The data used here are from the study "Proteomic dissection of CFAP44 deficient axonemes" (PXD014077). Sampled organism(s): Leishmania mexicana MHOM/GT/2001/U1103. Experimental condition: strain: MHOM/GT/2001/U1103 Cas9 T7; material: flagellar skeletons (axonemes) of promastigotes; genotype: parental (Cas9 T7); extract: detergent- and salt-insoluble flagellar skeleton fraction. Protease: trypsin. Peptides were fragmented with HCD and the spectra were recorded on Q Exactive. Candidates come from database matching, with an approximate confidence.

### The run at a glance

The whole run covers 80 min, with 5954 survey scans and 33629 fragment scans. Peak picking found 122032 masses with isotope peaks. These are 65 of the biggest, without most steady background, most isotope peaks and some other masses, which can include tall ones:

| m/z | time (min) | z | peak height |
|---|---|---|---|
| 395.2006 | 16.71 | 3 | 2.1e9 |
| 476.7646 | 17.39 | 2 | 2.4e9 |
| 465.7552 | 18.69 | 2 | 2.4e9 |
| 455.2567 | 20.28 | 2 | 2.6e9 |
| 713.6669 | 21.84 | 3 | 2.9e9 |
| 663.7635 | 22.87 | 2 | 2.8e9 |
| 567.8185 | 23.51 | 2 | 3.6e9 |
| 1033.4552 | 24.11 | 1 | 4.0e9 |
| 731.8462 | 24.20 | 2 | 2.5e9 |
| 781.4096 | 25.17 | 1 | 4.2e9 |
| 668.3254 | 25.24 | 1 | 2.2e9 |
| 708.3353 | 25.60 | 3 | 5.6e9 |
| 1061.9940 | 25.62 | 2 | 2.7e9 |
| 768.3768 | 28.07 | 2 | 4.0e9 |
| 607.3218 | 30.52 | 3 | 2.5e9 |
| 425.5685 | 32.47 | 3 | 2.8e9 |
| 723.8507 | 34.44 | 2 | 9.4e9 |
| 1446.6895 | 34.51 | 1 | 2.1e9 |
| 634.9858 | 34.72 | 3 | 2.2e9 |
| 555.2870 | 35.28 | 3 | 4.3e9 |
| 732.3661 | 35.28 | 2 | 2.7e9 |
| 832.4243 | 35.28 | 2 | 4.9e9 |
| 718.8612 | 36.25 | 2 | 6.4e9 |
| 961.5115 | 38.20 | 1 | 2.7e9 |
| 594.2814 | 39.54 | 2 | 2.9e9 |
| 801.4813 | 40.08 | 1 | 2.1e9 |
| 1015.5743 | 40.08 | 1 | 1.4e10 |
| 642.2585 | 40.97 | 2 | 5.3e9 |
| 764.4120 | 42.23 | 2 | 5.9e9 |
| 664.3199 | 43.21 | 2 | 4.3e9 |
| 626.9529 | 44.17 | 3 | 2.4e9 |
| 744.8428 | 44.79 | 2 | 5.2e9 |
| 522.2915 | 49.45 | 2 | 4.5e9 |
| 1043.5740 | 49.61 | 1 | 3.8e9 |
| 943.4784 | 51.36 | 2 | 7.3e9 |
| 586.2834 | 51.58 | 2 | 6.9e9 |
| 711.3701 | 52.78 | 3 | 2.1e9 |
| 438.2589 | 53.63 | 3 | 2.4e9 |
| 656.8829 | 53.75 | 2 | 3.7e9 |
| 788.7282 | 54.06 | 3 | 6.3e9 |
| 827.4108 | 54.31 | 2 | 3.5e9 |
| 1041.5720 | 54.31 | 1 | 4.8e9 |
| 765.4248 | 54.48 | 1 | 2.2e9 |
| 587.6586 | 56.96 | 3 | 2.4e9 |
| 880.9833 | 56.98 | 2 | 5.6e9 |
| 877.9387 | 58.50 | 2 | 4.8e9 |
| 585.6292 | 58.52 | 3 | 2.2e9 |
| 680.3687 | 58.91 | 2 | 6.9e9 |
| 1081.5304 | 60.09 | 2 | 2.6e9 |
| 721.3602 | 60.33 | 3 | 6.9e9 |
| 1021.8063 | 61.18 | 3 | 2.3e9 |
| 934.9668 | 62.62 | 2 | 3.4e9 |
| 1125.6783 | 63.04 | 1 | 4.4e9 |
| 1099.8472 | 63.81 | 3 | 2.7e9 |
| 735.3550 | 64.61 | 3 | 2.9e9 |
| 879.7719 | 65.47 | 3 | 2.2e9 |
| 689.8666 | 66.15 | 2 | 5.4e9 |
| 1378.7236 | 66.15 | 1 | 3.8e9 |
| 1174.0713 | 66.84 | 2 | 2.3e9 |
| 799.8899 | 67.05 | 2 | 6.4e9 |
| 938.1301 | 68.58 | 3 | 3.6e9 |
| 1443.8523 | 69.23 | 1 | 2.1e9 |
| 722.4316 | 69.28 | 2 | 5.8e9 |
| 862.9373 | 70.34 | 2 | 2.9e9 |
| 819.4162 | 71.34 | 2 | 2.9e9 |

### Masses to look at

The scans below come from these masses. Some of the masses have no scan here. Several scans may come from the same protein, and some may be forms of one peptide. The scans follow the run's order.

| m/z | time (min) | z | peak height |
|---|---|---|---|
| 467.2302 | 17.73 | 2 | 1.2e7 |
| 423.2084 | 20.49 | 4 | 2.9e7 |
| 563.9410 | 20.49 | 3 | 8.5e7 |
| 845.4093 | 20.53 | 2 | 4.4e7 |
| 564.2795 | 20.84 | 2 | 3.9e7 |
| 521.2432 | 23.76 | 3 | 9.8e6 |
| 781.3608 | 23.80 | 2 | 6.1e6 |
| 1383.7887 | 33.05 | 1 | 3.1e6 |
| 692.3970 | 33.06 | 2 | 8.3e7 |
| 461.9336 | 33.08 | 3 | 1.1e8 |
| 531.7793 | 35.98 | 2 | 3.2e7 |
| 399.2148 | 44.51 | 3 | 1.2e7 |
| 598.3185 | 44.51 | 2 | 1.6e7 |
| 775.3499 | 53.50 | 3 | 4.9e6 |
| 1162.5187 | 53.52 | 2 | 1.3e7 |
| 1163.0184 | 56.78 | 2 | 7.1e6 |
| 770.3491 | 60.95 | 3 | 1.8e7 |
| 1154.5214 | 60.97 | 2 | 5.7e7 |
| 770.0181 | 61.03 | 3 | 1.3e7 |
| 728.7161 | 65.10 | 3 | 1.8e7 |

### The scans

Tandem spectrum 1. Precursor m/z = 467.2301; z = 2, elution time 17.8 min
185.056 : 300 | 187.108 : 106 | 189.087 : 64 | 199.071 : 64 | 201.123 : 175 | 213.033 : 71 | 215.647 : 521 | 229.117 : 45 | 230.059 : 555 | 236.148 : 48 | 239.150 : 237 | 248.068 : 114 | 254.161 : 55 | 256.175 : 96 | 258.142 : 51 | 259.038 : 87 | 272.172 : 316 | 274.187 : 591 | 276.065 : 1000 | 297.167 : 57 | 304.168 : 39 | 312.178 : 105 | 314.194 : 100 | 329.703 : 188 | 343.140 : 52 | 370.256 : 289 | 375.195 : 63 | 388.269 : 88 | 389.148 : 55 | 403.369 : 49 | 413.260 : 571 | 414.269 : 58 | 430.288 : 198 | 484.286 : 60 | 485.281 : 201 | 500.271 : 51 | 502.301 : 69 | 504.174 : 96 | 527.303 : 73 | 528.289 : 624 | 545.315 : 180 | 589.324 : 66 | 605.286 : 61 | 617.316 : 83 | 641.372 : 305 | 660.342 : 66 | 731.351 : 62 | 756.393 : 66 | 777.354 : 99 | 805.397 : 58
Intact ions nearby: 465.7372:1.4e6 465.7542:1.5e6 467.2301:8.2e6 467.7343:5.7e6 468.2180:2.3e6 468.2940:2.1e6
Fragment ions: y(3) +VRR (430.29) | y(4) +D (545.32) | y(5)²⁺ +I (329.70) | b(2) +C(+57.02)D (276.07) | b(3) +I (389.15) | b(4) +D (504.17) | y(2)-NH3 (314.19) | y(3)-NH3 (413.26) | y(4)-H2O (527.30) | y(4)-NH3 (528.29) | y(5)-NH3 (641.37) | y(6)-NH3 (756.39) | a(2) (248.07) | internal DI-CO (201.12) | internal DI (229.12) | internal VR (256.18) | internal IDVR (484.29)
Assignment: C(+57.02)DIDVRR
Assignment confidence: 50%
Protein: Actin (LMXM_04_1230, E9AKA4), if the peptide is right

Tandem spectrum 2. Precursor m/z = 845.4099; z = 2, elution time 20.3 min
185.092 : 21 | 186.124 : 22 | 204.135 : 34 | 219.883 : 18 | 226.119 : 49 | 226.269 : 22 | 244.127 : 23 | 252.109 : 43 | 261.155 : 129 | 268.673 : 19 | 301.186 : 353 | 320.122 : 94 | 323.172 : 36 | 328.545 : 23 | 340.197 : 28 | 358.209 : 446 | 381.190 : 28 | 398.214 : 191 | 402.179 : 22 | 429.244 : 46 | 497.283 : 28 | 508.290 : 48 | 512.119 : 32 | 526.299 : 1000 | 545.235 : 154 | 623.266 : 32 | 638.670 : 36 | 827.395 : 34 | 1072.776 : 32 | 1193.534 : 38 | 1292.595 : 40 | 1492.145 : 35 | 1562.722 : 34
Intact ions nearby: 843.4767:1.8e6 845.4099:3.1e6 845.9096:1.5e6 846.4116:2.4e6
Fragment ions: y(2) +NK (261.16) | y(3) +H (398.21) | y(4) +V (497.28) | b(5) (623.27) | b(11) (1193.53) | b(12) +V (1292.60) | y(2)-NH3 (244.13) | y(3)-NH3 (381.19)
Assignment: KSEYDESGPSIVHNK
Assignment confidence: 90%
Protein: Actin (LMXM_04_1230, E9AKA4)

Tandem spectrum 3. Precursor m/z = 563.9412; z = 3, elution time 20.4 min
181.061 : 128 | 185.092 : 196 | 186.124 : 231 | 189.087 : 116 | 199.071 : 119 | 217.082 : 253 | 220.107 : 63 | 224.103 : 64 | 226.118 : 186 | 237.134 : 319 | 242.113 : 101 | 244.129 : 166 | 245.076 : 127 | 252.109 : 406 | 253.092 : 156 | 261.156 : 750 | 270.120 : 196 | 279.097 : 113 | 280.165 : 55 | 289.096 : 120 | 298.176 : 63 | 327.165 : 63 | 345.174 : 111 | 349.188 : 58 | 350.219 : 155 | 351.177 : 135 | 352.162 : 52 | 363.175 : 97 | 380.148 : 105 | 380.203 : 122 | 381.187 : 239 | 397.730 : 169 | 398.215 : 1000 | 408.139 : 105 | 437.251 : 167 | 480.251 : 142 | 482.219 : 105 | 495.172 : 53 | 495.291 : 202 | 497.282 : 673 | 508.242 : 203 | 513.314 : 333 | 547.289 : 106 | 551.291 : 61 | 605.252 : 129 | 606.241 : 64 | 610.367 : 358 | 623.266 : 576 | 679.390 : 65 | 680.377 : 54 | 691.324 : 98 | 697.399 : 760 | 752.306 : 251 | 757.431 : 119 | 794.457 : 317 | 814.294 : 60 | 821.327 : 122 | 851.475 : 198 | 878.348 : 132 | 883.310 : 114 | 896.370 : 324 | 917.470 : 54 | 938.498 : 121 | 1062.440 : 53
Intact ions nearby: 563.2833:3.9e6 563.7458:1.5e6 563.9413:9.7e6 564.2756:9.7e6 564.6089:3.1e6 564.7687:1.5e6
The same neutral mass as scan 2, in a different charge state and at about the same time. Recurring here: that scan's b(5), y(2), y(3) and y(4).
Fragment ions: y(2) +NK (261.16) | y(3) +H (398.22) | y(4) +V (497.28) | y(5) +I (610.37) | y(6) +S (697.40) | y(7) +P (794.46) | y(7)²⁺ (397.73) | y(8) +G (851.48) | y(9) +S (938.50) | b(3) +KSE (345.17) | b(4) +Y (508.24) | b(5) +D (623.27) | b(6) +E (752.31) | b(8) +SG (896.37) | y(2)-NH3 (244.13) | y(3)-H2O (380.20) | y(3)-NH3 (381.19) | y(4)-NH3 (480.25) | y(6)-H2O (679.39) | y(6)-NH3 (680.38) | b(3)-H2O (327.17) | b(5)-H2O (605.25) | b(5)-NH3 (606.24) | b(7)-H2O (821.33) | b(8)-H2O (878.35) | b(10)-H2O (1062.44) | internal PS (185.09) | internal SE-CO (189.09) | internal SE-H2O (199.07) | internal SE (217.08) | internal SGP-H2O (224.10) | internal VH (237.13) | internal SGP (242.11) | internal DE (245.08) | internal HN (252.11) | internal YD (279.10) | internal PSI-H2O (280.17) | internal PSI (298.18) | internal IVH (350.22) | internal VHN (351.18) | internal SEY (380.15) | internal EYD (408.14) | internal SIVH (437.25) | internal SEYD (495.17)
Assignment: KSEYDESGPSIVHNK
Assignment confidence: 99%
Protein: Actin (LMXM_04_1230, E9AKA4)

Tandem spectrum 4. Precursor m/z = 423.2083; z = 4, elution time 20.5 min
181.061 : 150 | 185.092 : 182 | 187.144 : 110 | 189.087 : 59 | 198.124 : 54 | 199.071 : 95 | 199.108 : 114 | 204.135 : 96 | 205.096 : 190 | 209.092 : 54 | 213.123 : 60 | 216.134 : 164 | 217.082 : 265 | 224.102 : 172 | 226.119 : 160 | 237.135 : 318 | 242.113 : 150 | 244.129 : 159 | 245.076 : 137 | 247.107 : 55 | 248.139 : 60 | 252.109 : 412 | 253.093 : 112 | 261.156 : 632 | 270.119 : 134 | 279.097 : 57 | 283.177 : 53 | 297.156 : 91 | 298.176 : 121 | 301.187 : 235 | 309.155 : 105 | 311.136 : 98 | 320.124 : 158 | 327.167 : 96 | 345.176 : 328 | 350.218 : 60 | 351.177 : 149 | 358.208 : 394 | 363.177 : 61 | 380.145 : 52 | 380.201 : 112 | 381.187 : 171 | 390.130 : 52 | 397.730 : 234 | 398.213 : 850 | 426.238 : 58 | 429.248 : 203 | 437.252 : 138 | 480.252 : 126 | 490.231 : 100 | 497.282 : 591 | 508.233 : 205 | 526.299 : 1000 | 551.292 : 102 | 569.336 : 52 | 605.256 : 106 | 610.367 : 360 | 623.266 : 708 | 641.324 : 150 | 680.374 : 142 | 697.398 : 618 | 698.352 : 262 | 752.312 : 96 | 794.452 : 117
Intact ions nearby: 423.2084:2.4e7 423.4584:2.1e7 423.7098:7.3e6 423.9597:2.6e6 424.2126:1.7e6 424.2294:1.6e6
Same neutral mass as scan 2, in a different charge state and at about the same time. Shared peaks include scan 2's b(5), y(2), y(3) and y(4).
Fragment ions: y(2) +NK (261.16) | y(3) +H (398.21) | y(4) +V (497.28) | y(5) +I (610.37) | y(6) +S (697.40) | y(7) +P (794.45) | y(7)²⁺ (397.73) | y(8)²⁺ +G (426.24) | b(2) +KS (216.13) | b(3) +E (345.18) | b(5) +YD (623.27) | b(6) +E (752.31) | y(2)-NH3 (244.13) | y(3)-H2O (380.20) | y(3)-NH3 (381.19) | y(4)-NH3 (480.25) | y(6)-NH3 (680.37) | b(2)-H2O (198.12) | b(2)-NH3 (199.11) | b(3)-H2O (327.17) | b(4)-H2O (490.23) | b(5)-H2O (605.26) | internal PS (185.09) | internal SE-CO (189.09) | internal SE-H2O (199.07) | internal SE (217.08) | internal SGP-H2O (224.10) | internal VH (237.14) | internal SGP (242.11) | internal DE (245.08) | internal HN (252.11) | internal YD (279.10) | internal PSI (298.18) | internal IVH (350.22) | internal VHN (351.18) | internal SEY (380.15) | internal SIVH (437.25)
Assignment: KSEYDESGPSIVHNK
Assignment confidence: 99%
Protein: Actin (LMXM_04_1230, E9AKA4)
Likely also present: FGDPAGPGK/2 at m/z 423.21, with y(2) (204.14) | b(2) (205.10) | y(3) (301.19) | b(3) (320.12) | y(4) (358.21) | y(5) (429.25) | y(6) (526.30) | y(7) (641.32)

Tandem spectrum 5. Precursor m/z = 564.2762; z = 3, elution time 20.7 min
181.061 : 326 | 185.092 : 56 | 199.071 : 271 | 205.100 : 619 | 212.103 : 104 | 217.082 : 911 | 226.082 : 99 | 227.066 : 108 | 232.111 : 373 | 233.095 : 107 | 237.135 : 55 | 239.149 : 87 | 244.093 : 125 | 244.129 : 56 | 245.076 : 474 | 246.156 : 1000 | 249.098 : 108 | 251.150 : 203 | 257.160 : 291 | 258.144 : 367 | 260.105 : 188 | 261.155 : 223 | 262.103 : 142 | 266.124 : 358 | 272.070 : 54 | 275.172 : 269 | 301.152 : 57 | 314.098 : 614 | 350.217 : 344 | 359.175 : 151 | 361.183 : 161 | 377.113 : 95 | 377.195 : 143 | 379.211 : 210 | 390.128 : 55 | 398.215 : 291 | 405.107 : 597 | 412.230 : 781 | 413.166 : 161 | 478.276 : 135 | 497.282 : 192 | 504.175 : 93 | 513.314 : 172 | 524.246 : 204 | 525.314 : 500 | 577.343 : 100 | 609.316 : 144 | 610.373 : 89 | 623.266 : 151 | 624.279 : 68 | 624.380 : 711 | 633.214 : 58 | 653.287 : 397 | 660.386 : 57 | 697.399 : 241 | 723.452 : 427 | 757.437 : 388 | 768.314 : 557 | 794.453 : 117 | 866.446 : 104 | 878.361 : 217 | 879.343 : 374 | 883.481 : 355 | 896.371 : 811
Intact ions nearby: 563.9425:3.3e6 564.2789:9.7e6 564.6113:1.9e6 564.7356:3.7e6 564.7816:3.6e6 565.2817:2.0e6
Fragment ions: y(2) +NK (261.16) | y(3) +H (398.22) | y(4) +V (497.28) | y(5) +I (610.37) | y(6) +S (697.40) | y(7) +P (794.45) | b(5) (623.27) | b(8) +ESG (896.37) | y(2)-NH3 (244.13) | b(8)-H2O (878.36) | b(8)-NH3 (879.34)
Assignment: KSEYDESGPSIVHNK at M+1
Assignment confidence: 99%
Protein: Actin (LMXM_04_1230, E9AKA4)

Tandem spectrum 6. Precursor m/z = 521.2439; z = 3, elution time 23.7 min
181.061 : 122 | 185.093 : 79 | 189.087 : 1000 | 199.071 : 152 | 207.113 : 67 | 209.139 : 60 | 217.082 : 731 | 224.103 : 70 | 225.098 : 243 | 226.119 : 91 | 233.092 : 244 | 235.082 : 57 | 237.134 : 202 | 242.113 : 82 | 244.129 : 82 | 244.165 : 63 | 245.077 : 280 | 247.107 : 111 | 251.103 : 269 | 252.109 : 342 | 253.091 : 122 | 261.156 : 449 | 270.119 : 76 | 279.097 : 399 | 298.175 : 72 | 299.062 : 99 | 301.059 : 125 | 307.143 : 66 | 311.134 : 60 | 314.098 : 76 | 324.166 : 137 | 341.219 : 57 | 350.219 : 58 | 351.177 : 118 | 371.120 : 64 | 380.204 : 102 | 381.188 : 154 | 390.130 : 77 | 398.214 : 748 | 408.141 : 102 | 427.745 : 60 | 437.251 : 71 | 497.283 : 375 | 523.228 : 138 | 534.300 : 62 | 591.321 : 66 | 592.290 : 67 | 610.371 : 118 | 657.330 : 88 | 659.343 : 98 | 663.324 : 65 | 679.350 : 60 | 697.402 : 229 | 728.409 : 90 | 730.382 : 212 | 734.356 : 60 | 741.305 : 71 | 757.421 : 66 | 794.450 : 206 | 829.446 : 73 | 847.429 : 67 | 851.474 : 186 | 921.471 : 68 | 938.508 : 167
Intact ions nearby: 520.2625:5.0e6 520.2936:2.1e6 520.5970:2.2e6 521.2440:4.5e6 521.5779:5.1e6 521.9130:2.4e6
Against scan 3, the neutral mass is about 128.09 Da lighter. Shared peaks include that scan's y(2), y(3), y(4), y(5), y(6), y(7), y(8) and y(9). Moved by the same mass: scan 3's b(3) to 217.08 (b(2) here).
Fragment ions: y(2) +NK (261.16) | y(3) +H (398.21) | y(4) +V (497.28) | y(5) +I (610.37) | y(6) +S (697.40) | y(7) +P (794.45) | y(8) +G (851.47) | y(9) +S (938.51) | b(2) +SE (217.08) | y(2)-NH3 (244.13) | y(3)-H2O (380.20) | y(3)-NH3 (381.19) | y(9)-NH3 (921.47) | b(2)-H2O (199.07) | a(2) (189.09) | internal PS (185.09) | internal VH-CO (209.14) | internal SGP-H2O (224.10) | internal VH (237.13) | internal SGP (242.11) | internal DE (245.08) | internal YD-CO (251.10) | internal HN (252.11) | internal YD (279.10) | internal PSI (298.18) | internal IVH (350.22) | internal VHN (351.18) | internal EYD-H2O (390.13) | internal EYD (408.14) | internal SIVH (437.25) | internal PSIVH (534.30)
Assignment: SEYDESGPSIVHNK
Assignment confidence: 99%
Protein: Actin (LMXM_04_1230, E9AKA4)

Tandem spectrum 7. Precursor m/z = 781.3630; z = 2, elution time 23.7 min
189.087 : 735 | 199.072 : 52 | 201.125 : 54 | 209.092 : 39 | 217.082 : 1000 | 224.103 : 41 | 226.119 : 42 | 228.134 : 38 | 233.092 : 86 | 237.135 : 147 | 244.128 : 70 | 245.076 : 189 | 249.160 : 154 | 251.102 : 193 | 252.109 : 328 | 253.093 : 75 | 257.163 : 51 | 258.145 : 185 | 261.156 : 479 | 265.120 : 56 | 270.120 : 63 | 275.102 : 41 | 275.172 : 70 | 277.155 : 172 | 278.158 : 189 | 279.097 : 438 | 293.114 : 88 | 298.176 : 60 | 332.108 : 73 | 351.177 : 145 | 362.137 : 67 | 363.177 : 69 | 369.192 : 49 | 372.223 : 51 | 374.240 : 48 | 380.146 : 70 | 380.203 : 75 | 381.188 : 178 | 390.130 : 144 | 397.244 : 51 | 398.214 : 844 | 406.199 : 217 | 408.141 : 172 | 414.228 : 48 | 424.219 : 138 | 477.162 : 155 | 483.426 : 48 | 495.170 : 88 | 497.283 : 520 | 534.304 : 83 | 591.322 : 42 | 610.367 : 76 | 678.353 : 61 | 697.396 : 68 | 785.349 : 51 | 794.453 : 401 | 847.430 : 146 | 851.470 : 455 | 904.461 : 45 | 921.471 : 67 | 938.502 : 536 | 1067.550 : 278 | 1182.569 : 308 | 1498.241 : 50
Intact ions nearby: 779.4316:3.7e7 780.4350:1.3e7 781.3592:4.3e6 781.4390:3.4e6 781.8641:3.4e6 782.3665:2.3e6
The same neutral mass as scan 6, in a different charge state and at about the same time. Recurring here: that scan's y(2), y(3), y(4), y(5), y(6), y(7), y(8) and y(9).
Fragment ions: y(2) +NK (261.16) | y(3) +H (398.21) | y(4) +V (497.28) | y(5) +I (610.37) | y(6) +S (697.40) | y(7) +P (794.45) | y(8) +G (851.47) | y(9) +S (938.50) | y(10) +E (1067.55) | y(11) +D (1182.57) | b(2) +SE (217.08) | b(3) +Y (380.15) | b(4) +D (495.17) | y(2)-NH3 (244.13) | y(3)-H2O (380.20) | y(3)-NH3 (381.19) | y(9)-NH3 (921.47) | b(2)-H2O (199.07) | b(3)-H2O (362.14) | b(4)-H2O (477.16) | a(2) (189.09) | internal SI (201.13) | internal VH (237.14) | internal DE (245.08) | internal YD-CO (251.10) | internal HN (252.11) | internal EY-CO (265.12) | internal EY-H2O (275.10) | internal YD (279.10) | internal EY (293.11) | internal PSI (298.18) | internal DES (332.11) | internal VHN (351.18) | internal EYD-H2O (390.13) | internal PSIV (397.24) | internal EYD (408.14) | internal PSIVH (534.30)
Assignment: SEYDESGPSIVHNK
Assignment confidence: 99%
Protein: Actin (LMXM_04_1230, E9AKA4)

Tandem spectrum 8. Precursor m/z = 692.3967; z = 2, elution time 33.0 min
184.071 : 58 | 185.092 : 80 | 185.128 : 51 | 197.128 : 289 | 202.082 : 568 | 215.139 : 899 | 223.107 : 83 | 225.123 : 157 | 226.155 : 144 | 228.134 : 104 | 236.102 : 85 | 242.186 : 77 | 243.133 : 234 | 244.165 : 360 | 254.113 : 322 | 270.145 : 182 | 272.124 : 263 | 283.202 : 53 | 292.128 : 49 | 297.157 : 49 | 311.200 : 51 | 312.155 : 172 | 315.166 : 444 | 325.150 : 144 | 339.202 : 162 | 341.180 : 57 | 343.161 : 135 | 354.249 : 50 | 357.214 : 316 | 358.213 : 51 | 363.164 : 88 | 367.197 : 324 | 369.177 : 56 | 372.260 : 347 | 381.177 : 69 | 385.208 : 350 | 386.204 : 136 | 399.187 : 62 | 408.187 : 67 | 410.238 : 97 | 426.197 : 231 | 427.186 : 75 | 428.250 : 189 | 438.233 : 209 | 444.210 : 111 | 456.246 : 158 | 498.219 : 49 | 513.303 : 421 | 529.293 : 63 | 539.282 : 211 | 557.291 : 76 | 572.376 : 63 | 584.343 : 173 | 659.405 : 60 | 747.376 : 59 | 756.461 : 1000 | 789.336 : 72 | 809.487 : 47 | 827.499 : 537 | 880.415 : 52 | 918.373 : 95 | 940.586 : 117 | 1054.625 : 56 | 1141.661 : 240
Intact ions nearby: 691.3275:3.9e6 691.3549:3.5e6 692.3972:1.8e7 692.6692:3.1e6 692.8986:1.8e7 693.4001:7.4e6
Fragment ions: y(2) +PK (244.17) | y(3) +K (372.26) | y(5) +SI (572.38) | y(6) +S (659.41) | y(7) +P (756.46) | y(8) +A (827.50) | y(9) +L (940.59) | y(10) +N (1054.63) | y(11) +S (1141.66) | b(2) +EI (243.13) | b(4) +SN (444.21) | b(5) +L (557.29) | y(2)-H2O (226.16) | y(3)-H2O (354.25) | y(8)-H2O (809.49) | b(2)-H2O (225.12) | b(3)-H2O (312.16) | b(4)-H2O (426.20) | b(4)-NH3 (427.19) | b(5)-H2O (539.28) | a(2) (215.14) | internal SN-H2O (184.07) | internal PS (185.09) | internal LA (185.13) | internal SN (202.08) | internal NL (228.13) | internal IK (242.19) | internal PSS-H2O (254.11) | internal PSS (272.12) | internal ISN-H2O (297.16) | internal ISN (315.17) | internal APSS (343.16) | internal PSSI (385.21) | internal SNLA (386.20) | internal ISNL (428.25) | internal PSSIK (513.30)
Assignment: EISNLAPSSIKPK
Assignment confidence: 99%
Protein: Actin (LMXM_04_1230, E9AKA4)

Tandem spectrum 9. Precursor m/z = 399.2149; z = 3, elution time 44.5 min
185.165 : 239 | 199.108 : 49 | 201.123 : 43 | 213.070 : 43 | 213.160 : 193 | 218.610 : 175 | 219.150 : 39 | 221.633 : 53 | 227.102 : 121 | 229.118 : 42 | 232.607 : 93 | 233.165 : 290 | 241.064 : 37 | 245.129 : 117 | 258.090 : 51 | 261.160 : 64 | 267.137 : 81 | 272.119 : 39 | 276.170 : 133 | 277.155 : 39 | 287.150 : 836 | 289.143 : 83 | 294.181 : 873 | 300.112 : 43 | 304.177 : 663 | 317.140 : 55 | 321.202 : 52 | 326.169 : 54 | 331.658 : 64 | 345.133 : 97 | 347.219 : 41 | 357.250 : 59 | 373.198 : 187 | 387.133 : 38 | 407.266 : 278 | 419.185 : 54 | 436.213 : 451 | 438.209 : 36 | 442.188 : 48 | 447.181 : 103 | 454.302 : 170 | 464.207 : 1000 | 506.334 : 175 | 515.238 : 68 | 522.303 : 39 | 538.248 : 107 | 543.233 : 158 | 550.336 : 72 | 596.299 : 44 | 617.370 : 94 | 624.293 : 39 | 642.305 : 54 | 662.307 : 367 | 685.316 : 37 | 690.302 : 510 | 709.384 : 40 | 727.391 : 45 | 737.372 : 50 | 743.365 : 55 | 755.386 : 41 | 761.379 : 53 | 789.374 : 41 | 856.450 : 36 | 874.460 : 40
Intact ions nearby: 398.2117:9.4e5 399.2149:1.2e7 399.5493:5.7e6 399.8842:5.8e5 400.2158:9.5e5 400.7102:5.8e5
Fragment ions: y(2) +FK (294.18) | y(3) +L (407.27) | y(4) +V (506.33) | b(2) +FR (304.18) | b(3) +C(+57.02) (464.21) | b(3)²⁺ (232.61) | b(5) +PE (690.30) | b(6) +V (789.37) | y(2)-H2O (276.17) | y(2)-NH3 (277.16) | y(5)-H2O (617.37) | b(2)-NH3 (287.15) | b(3)-NH3 (447.18) | a(3) (436.21) | a(5) (662.31) | a(6) (761.38) | internal VL-CO (185.17) | internal PE-CO (199.11) | internal EV-CO (201.12) | internal VL (213.16) | internal PE (227.10) | internal EV (229.12) | internal LF-CO (233.17) | internal C(+57.02)P (258.09) | internal LF (261.16) | internal RC(+57.02)-CO (289.14) | internal RC(+57.02) (317.14) | internal PEV (326.17) | internal C(+57.02)PE (387.13) | internal RC(+57.02)PE (543.23)
Assignment: FRC(+57.02)PEVLFK
Assignment confidence: 99%
Protein: Actin (LMXM_04_1230, E9AKA4)

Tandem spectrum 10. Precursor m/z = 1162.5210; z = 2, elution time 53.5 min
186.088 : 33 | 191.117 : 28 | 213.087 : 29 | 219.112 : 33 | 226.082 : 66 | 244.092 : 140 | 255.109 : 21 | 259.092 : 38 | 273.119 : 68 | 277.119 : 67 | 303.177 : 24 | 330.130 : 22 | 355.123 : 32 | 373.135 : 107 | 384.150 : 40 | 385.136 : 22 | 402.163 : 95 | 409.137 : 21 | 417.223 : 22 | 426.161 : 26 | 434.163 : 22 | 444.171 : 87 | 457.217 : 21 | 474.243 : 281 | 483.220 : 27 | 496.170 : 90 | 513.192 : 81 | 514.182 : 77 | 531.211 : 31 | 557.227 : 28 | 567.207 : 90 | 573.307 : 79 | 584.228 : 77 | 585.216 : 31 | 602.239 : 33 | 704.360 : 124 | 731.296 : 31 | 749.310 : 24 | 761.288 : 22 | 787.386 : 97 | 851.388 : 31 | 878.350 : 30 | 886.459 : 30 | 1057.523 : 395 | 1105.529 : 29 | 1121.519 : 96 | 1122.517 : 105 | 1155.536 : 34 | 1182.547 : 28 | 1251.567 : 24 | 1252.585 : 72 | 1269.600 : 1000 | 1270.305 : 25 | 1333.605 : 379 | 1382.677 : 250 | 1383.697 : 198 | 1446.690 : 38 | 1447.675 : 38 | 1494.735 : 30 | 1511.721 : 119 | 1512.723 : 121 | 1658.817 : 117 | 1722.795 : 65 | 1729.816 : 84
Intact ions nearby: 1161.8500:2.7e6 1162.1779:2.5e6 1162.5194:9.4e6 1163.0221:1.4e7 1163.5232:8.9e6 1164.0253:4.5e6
Fragment ions: y(2) +QR (303.18) | y(3) +N (417.22) | y(4) +G (474.24) | y(5) +V (573.31) | y(6) +M (704.36) | y(7) +M(+15.99) (851.39) | y(10) +GNV (1121.52) | y(12) +PD (1333.61) | y(13) +L (1446.69) | y(15) +FE (1722.80) | b(3) +SAN (273.12) | b(4) +E (402.16) | b(5) +E (531.21) | b(6) +A (602.24) | b(7) +F (749.31) | b(8) +E (878.35) | y(4)-NH3 (457.22) | y(7)-CH4SO (787.39) | y(8)-CH4SO (886.46) | y(10)-CH4SO (1057.52) | y(12)-CH4SO (1269.60) | y(13)-CH4SO (1382.68) | y(14)-CH4SO (1511.72) | b(3)-H2O (255.11) | b(4)-H2O (384.15) | b(4)-NH3 (385.14) | b(5)-H2O (513.19) | b(5)-NH3 (514.18) | b(6)-H2O (584.23) | b(6)-NH3 (585.22) | b(7)-H2O (731.30) | internal EEA (330.13) | internal NEE-H2O (355.12) | internal NEE (373.14) | internal ANEE (444.17) | internal PDGNV (483.22) | y(10) isotope (1122.52) | y(14)-CH4SO isotope (1512.72)
Assignment: SANEEAFELPDGNVM(+15.99)MVGNQR
Assignment confidence: 95%
Protein: Actin (LMXM_04_1230, E9AKA4)

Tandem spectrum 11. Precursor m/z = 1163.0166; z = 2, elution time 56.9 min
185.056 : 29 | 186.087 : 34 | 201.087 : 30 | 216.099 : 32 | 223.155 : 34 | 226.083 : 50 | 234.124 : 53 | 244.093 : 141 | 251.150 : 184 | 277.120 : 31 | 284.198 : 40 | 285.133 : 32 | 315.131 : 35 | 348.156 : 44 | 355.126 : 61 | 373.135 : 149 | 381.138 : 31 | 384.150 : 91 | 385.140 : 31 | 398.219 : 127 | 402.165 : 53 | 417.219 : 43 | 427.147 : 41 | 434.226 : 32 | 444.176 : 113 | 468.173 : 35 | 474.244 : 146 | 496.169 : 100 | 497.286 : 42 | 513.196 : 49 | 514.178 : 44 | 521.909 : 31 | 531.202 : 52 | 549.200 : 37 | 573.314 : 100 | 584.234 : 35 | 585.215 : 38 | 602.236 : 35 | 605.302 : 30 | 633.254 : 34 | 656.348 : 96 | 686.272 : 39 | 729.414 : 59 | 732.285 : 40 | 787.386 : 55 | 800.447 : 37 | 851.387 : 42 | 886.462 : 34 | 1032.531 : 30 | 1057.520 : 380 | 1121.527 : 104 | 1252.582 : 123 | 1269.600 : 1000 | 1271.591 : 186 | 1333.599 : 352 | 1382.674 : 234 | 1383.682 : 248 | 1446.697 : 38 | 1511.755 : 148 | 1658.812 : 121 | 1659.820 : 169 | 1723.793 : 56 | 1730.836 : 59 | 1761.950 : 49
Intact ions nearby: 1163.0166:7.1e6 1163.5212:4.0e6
Fragment ions: y(3) +NQR (417.22) | y(4) +G (474.24) | y(5) +V (573.31) | y(7) +M(+15.99)M (851.39) | y(10) +GNV (1121.53) | y(12) +PD (1333.60) | y(13) +L (1446.70) | b(4) (402.17) | b(5) +E (531.20) | b(6) +A (602.24) | y(7)-CH4SO (787.39) | y(8)-CH4SO (886.46) | y(10)-CH4SO (1057.52) | y(12)-CH4SO (1269.60) | b(4)-H2O (384.15) | b(4)-NH3 (385.14) | b(5)-H2O (513.20) | b(5)-NH3 (514.18) | b(6)-H2O (584.23) | b(6)-NH3 (585.22) | b(7)-NH3 (732.29) | internal ANE (315.13) | internal EAF (348.16) | internal NEE-H2O (355.13) | internal NEE (373.14) | internal ANEE (444.18)
Assignment: SANEEAFELPDGNVM(+15.99)MVGNQR at M+1
Assignment confidence: 55%
Could also be: SANEEAFELPDGNVMM(+15.99)VGNQR at M+1 [45%]
The site of the modification is ambiguous.
Protein: Actin (LMXM_04_1230, E9AKA4)

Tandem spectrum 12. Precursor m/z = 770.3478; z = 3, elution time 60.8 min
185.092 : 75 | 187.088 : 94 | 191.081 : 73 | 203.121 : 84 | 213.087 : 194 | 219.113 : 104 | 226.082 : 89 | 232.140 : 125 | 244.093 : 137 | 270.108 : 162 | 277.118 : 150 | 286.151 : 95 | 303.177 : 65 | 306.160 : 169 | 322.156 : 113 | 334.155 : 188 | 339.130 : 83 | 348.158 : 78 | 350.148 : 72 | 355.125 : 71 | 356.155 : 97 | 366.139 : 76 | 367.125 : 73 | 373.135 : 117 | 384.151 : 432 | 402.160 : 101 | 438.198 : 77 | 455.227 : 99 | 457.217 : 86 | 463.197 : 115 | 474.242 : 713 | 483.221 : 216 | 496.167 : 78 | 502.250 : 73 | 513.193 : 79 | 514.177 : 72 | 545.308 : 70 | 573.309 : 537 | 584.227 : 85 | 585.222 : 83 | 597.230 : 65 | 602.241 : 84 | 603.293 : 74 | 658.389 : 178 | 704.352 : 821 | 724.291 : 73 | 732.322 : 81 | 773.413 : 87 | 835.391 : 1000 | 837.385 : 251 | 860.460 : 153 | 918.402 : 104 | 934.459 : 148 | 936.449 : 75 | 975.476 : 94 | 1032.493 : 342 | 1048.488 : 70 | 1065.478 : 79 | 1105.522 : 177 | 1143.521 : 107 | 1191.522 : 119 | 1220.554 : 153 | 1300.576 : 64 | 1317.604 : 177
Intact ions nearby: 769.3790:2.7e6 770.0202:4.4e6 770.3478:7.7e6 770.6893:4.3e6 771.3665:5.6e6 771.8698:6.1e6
Fragment ions: y(2) +QR (303.18) | y(4) +GN (474.24) | y(5) +V (573.31) | y(6) +M (704.35) | y(7) +M (835.39) | y(8) +V (934.46) | y(10) +GN (1105.52) | y(11) +D (1220.55) | y(12) +P (1317.60) | b(4) (402.16) | b(6) +EA (602.24) | y(2)-NH3 (286.15) | y(4)-NH3 (457.22) | y(12)-NH3 (1300.58) | b(4)-H2O (384.15) | b(5)-H2O (513.19) | b(5)-NH3 (514.18) | b(6)-H2O (584.23) | internal PD-CO (185.09) | internal PD (213.09) | internal AF (219.11) | internal NE-H2O (226.08) | internal NE (244.09) | internal PDG (270.11) | internal FE (277.12) | internal EAF (348.16) | internal NEE-H2O (355.13) | internal NEE (373.14) | internal PDGNV (483.22)
Assignment: SANEEAFELPDGNVMMVGNQR at M+1
Assignment confidence: 99%
Protein: Actin (LMXM_04_1230, E9AKA4)

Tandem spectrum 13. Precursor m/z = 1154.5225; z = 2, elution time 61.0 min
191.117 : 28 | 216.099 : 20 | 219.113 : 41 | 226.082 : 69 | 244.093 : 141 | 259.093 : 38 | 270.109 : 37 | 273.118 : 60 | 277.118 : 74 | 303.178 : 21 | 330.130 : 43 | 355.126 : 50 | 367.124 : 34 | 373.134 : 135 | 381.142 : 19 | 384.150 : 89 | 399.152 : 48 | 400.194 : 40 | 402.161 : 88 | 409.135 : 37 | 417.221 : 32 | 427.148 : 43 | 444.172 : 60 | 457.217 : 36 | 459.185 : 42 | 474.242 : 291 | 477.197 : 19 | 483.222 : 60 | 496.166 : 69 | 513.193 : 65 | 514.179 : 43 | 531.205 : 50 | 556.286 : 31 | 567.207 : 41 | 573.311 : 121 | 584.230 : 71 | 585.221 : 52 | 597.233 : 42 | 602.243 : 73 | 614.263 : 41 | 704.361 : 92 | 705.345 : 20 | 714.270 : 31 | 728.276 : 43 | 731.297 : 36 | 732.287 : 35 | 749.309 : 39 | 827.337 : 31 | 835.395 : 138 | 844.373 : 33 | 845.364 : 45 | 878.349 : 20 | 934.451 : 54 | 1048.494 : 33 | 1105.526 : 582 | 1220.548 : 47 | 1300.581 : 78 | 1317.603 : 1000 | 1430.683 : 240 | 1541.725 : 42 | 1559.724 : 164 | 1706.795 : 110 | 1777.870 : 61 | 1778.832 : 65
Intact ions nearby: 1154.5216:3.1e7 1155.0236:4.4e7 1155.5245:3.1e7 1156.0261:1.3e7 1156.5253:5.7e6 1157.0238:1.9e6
Relative to scan 10, the neutral mass is about 16.00 Da lighter. The peaks in common include scan 10's b(6), b(7), b(8), y(2), y(3), y(4), y(5) and y(6). Moved by the same mass: scan 10's y(7) to 835.40, y(10) to 1105.53, y(12) to 1317.60, y(13) to 1430.68, y(15) to 1706.80.
Fragment ions: y(2) +QR (303.18) | y(3) +N (417.22) | y(4) +G (474.24) | y(5) +V (573.31) | y(6) +M (704.36) | y(7) +M (835.40) | y(8) +V (934.45) | y(9) +N (1048.49) | y(10) +G (1105.53) | y(11) +D (1220.55) | y(12) +P (1317.60) | y(13) +L (1430.68) | y(14) +E (1559.72) | y(15) +F (1706.80) | b(3) +SAN (273.12) | b(4) +E (402.16) | b(5) +E (531.21) | b(6) +A (602.24) | b(7) +F (749.31) | b(8) +E (878.35) | y(3)-NH3 (400.19) | y(4)-NH3 (457.22) | y(5)-NH3 (556.29) | y(12)-NH3 (1300.58) | y(14)-H2O (1541.73) | b(4)-H2O (384.15) | b(5)-H2O (513.19) | b(5)-NH3 (514.18) | b(6)-H2O (584.23) | b(6)-NH3 (585.22) | b(7)-H2O (731.30) | b(7)-NH3 (732.29) | internal AF-CO (191.12) | internal NE-CO (216.10) | internal AF (219.11) | internal NE-H2O (226.08) | internal NE (244.09) | internal EE (259.09) | internal PDG (270.11) | internal FE (277.12) | internal EEA (330.13) | internal NEE-H2O (355.13) | internal NEE (373.13) | internal ANEE (444.17) | internal EEAF (477.20) | internal PDGNV (483.22) | internal PDGNVM (614.26)
Assignment: SANEEAFELPDGNVMMVGNQR
Assignment confidence: 99%
Protein: Actin (LMXM_04_1230, E9AKA4)

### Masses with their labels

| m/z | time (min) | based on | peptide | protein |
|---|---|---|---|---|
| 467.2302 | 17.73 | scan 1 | C(+57.02)DIDVRR (only a guess) | Actin (E9AKA4), if the peptide is right |
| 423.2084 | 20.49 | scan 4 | KSEYDESGPSIVHNK | Actin (E9AKA4) |
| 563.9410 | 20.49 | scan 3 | KSEYDESGPSIVHNK | Actin (E9AKA4) |
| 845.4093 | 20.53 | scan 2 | KSEYDESGPSIVHNK | Actin (E9AKA4) |
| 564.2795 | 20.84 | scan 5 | KSEYDESGPSIVHNK at M+1 | Actin (E9AKA4) |
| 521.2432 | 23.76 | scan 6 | SEYDESGPSIVHNK | Actin (E9AKA4) |
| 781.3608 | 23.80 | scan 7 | SEYDESGPSIVHNK | Actin (E9AKA4) |
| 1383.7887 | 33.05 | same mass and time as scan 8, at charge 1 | EISNLAPSSIKPK | Actin (E9AKA4) |
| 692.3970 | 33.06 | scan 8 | EISNLAPSSIKPK | Actin (E9AKA4) |
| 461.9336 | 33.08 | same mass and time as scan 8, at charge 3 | EISNLAPSSIKPK | Actin (E9AKA4) |
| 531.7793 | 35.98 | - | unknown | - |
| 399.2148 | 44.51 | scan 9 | FRC(+57.02)PEVLFK | Actin (E9AKA4) |
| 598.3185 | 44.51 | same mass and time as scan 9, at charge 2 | FRC(+57.02)PEVLFK | Actin (E9AKA4) |
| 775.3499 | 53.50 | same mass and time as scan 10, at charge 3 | SANEEAFELPDGNVM(+15.99)MVGNQR | Actin (E9AKA4) |
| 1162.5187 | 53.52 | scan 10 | SANEEAFELPDGNVM(+15.99)MVGNQR | Actin (E9AKA4) |
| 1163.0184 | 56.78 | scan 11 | SANEEAFELPDGNVM(+15.99)MVGNQR at M+1 (site uncertain) | Actin (E9AKA4) |
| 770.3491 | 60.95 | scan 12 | SANEEAFELPDGNVMMVGNQR at M+1 | Actin (E9AKA4) |
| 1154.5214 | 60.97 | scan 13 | SANEEAFELPDGNVMMVGNQR | Actin (E9AKA4) |
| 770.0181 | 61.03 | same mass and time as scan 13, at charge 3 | SANEEAFELPDGNVMMVGNQR | Actin (E9AKA4) |
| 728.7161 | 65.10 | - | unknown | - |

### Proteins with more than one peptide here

- Scans 2, 3, 4, 5, 6, 7, 8, 9, 10, 11, 12 and 13: 5 peptides of Actin (LMXM_04_1230, E9AKA4). These scans cover residues 218-247, 301-313 and 344-358 of its 360 residues. Scan 1 may belong here too.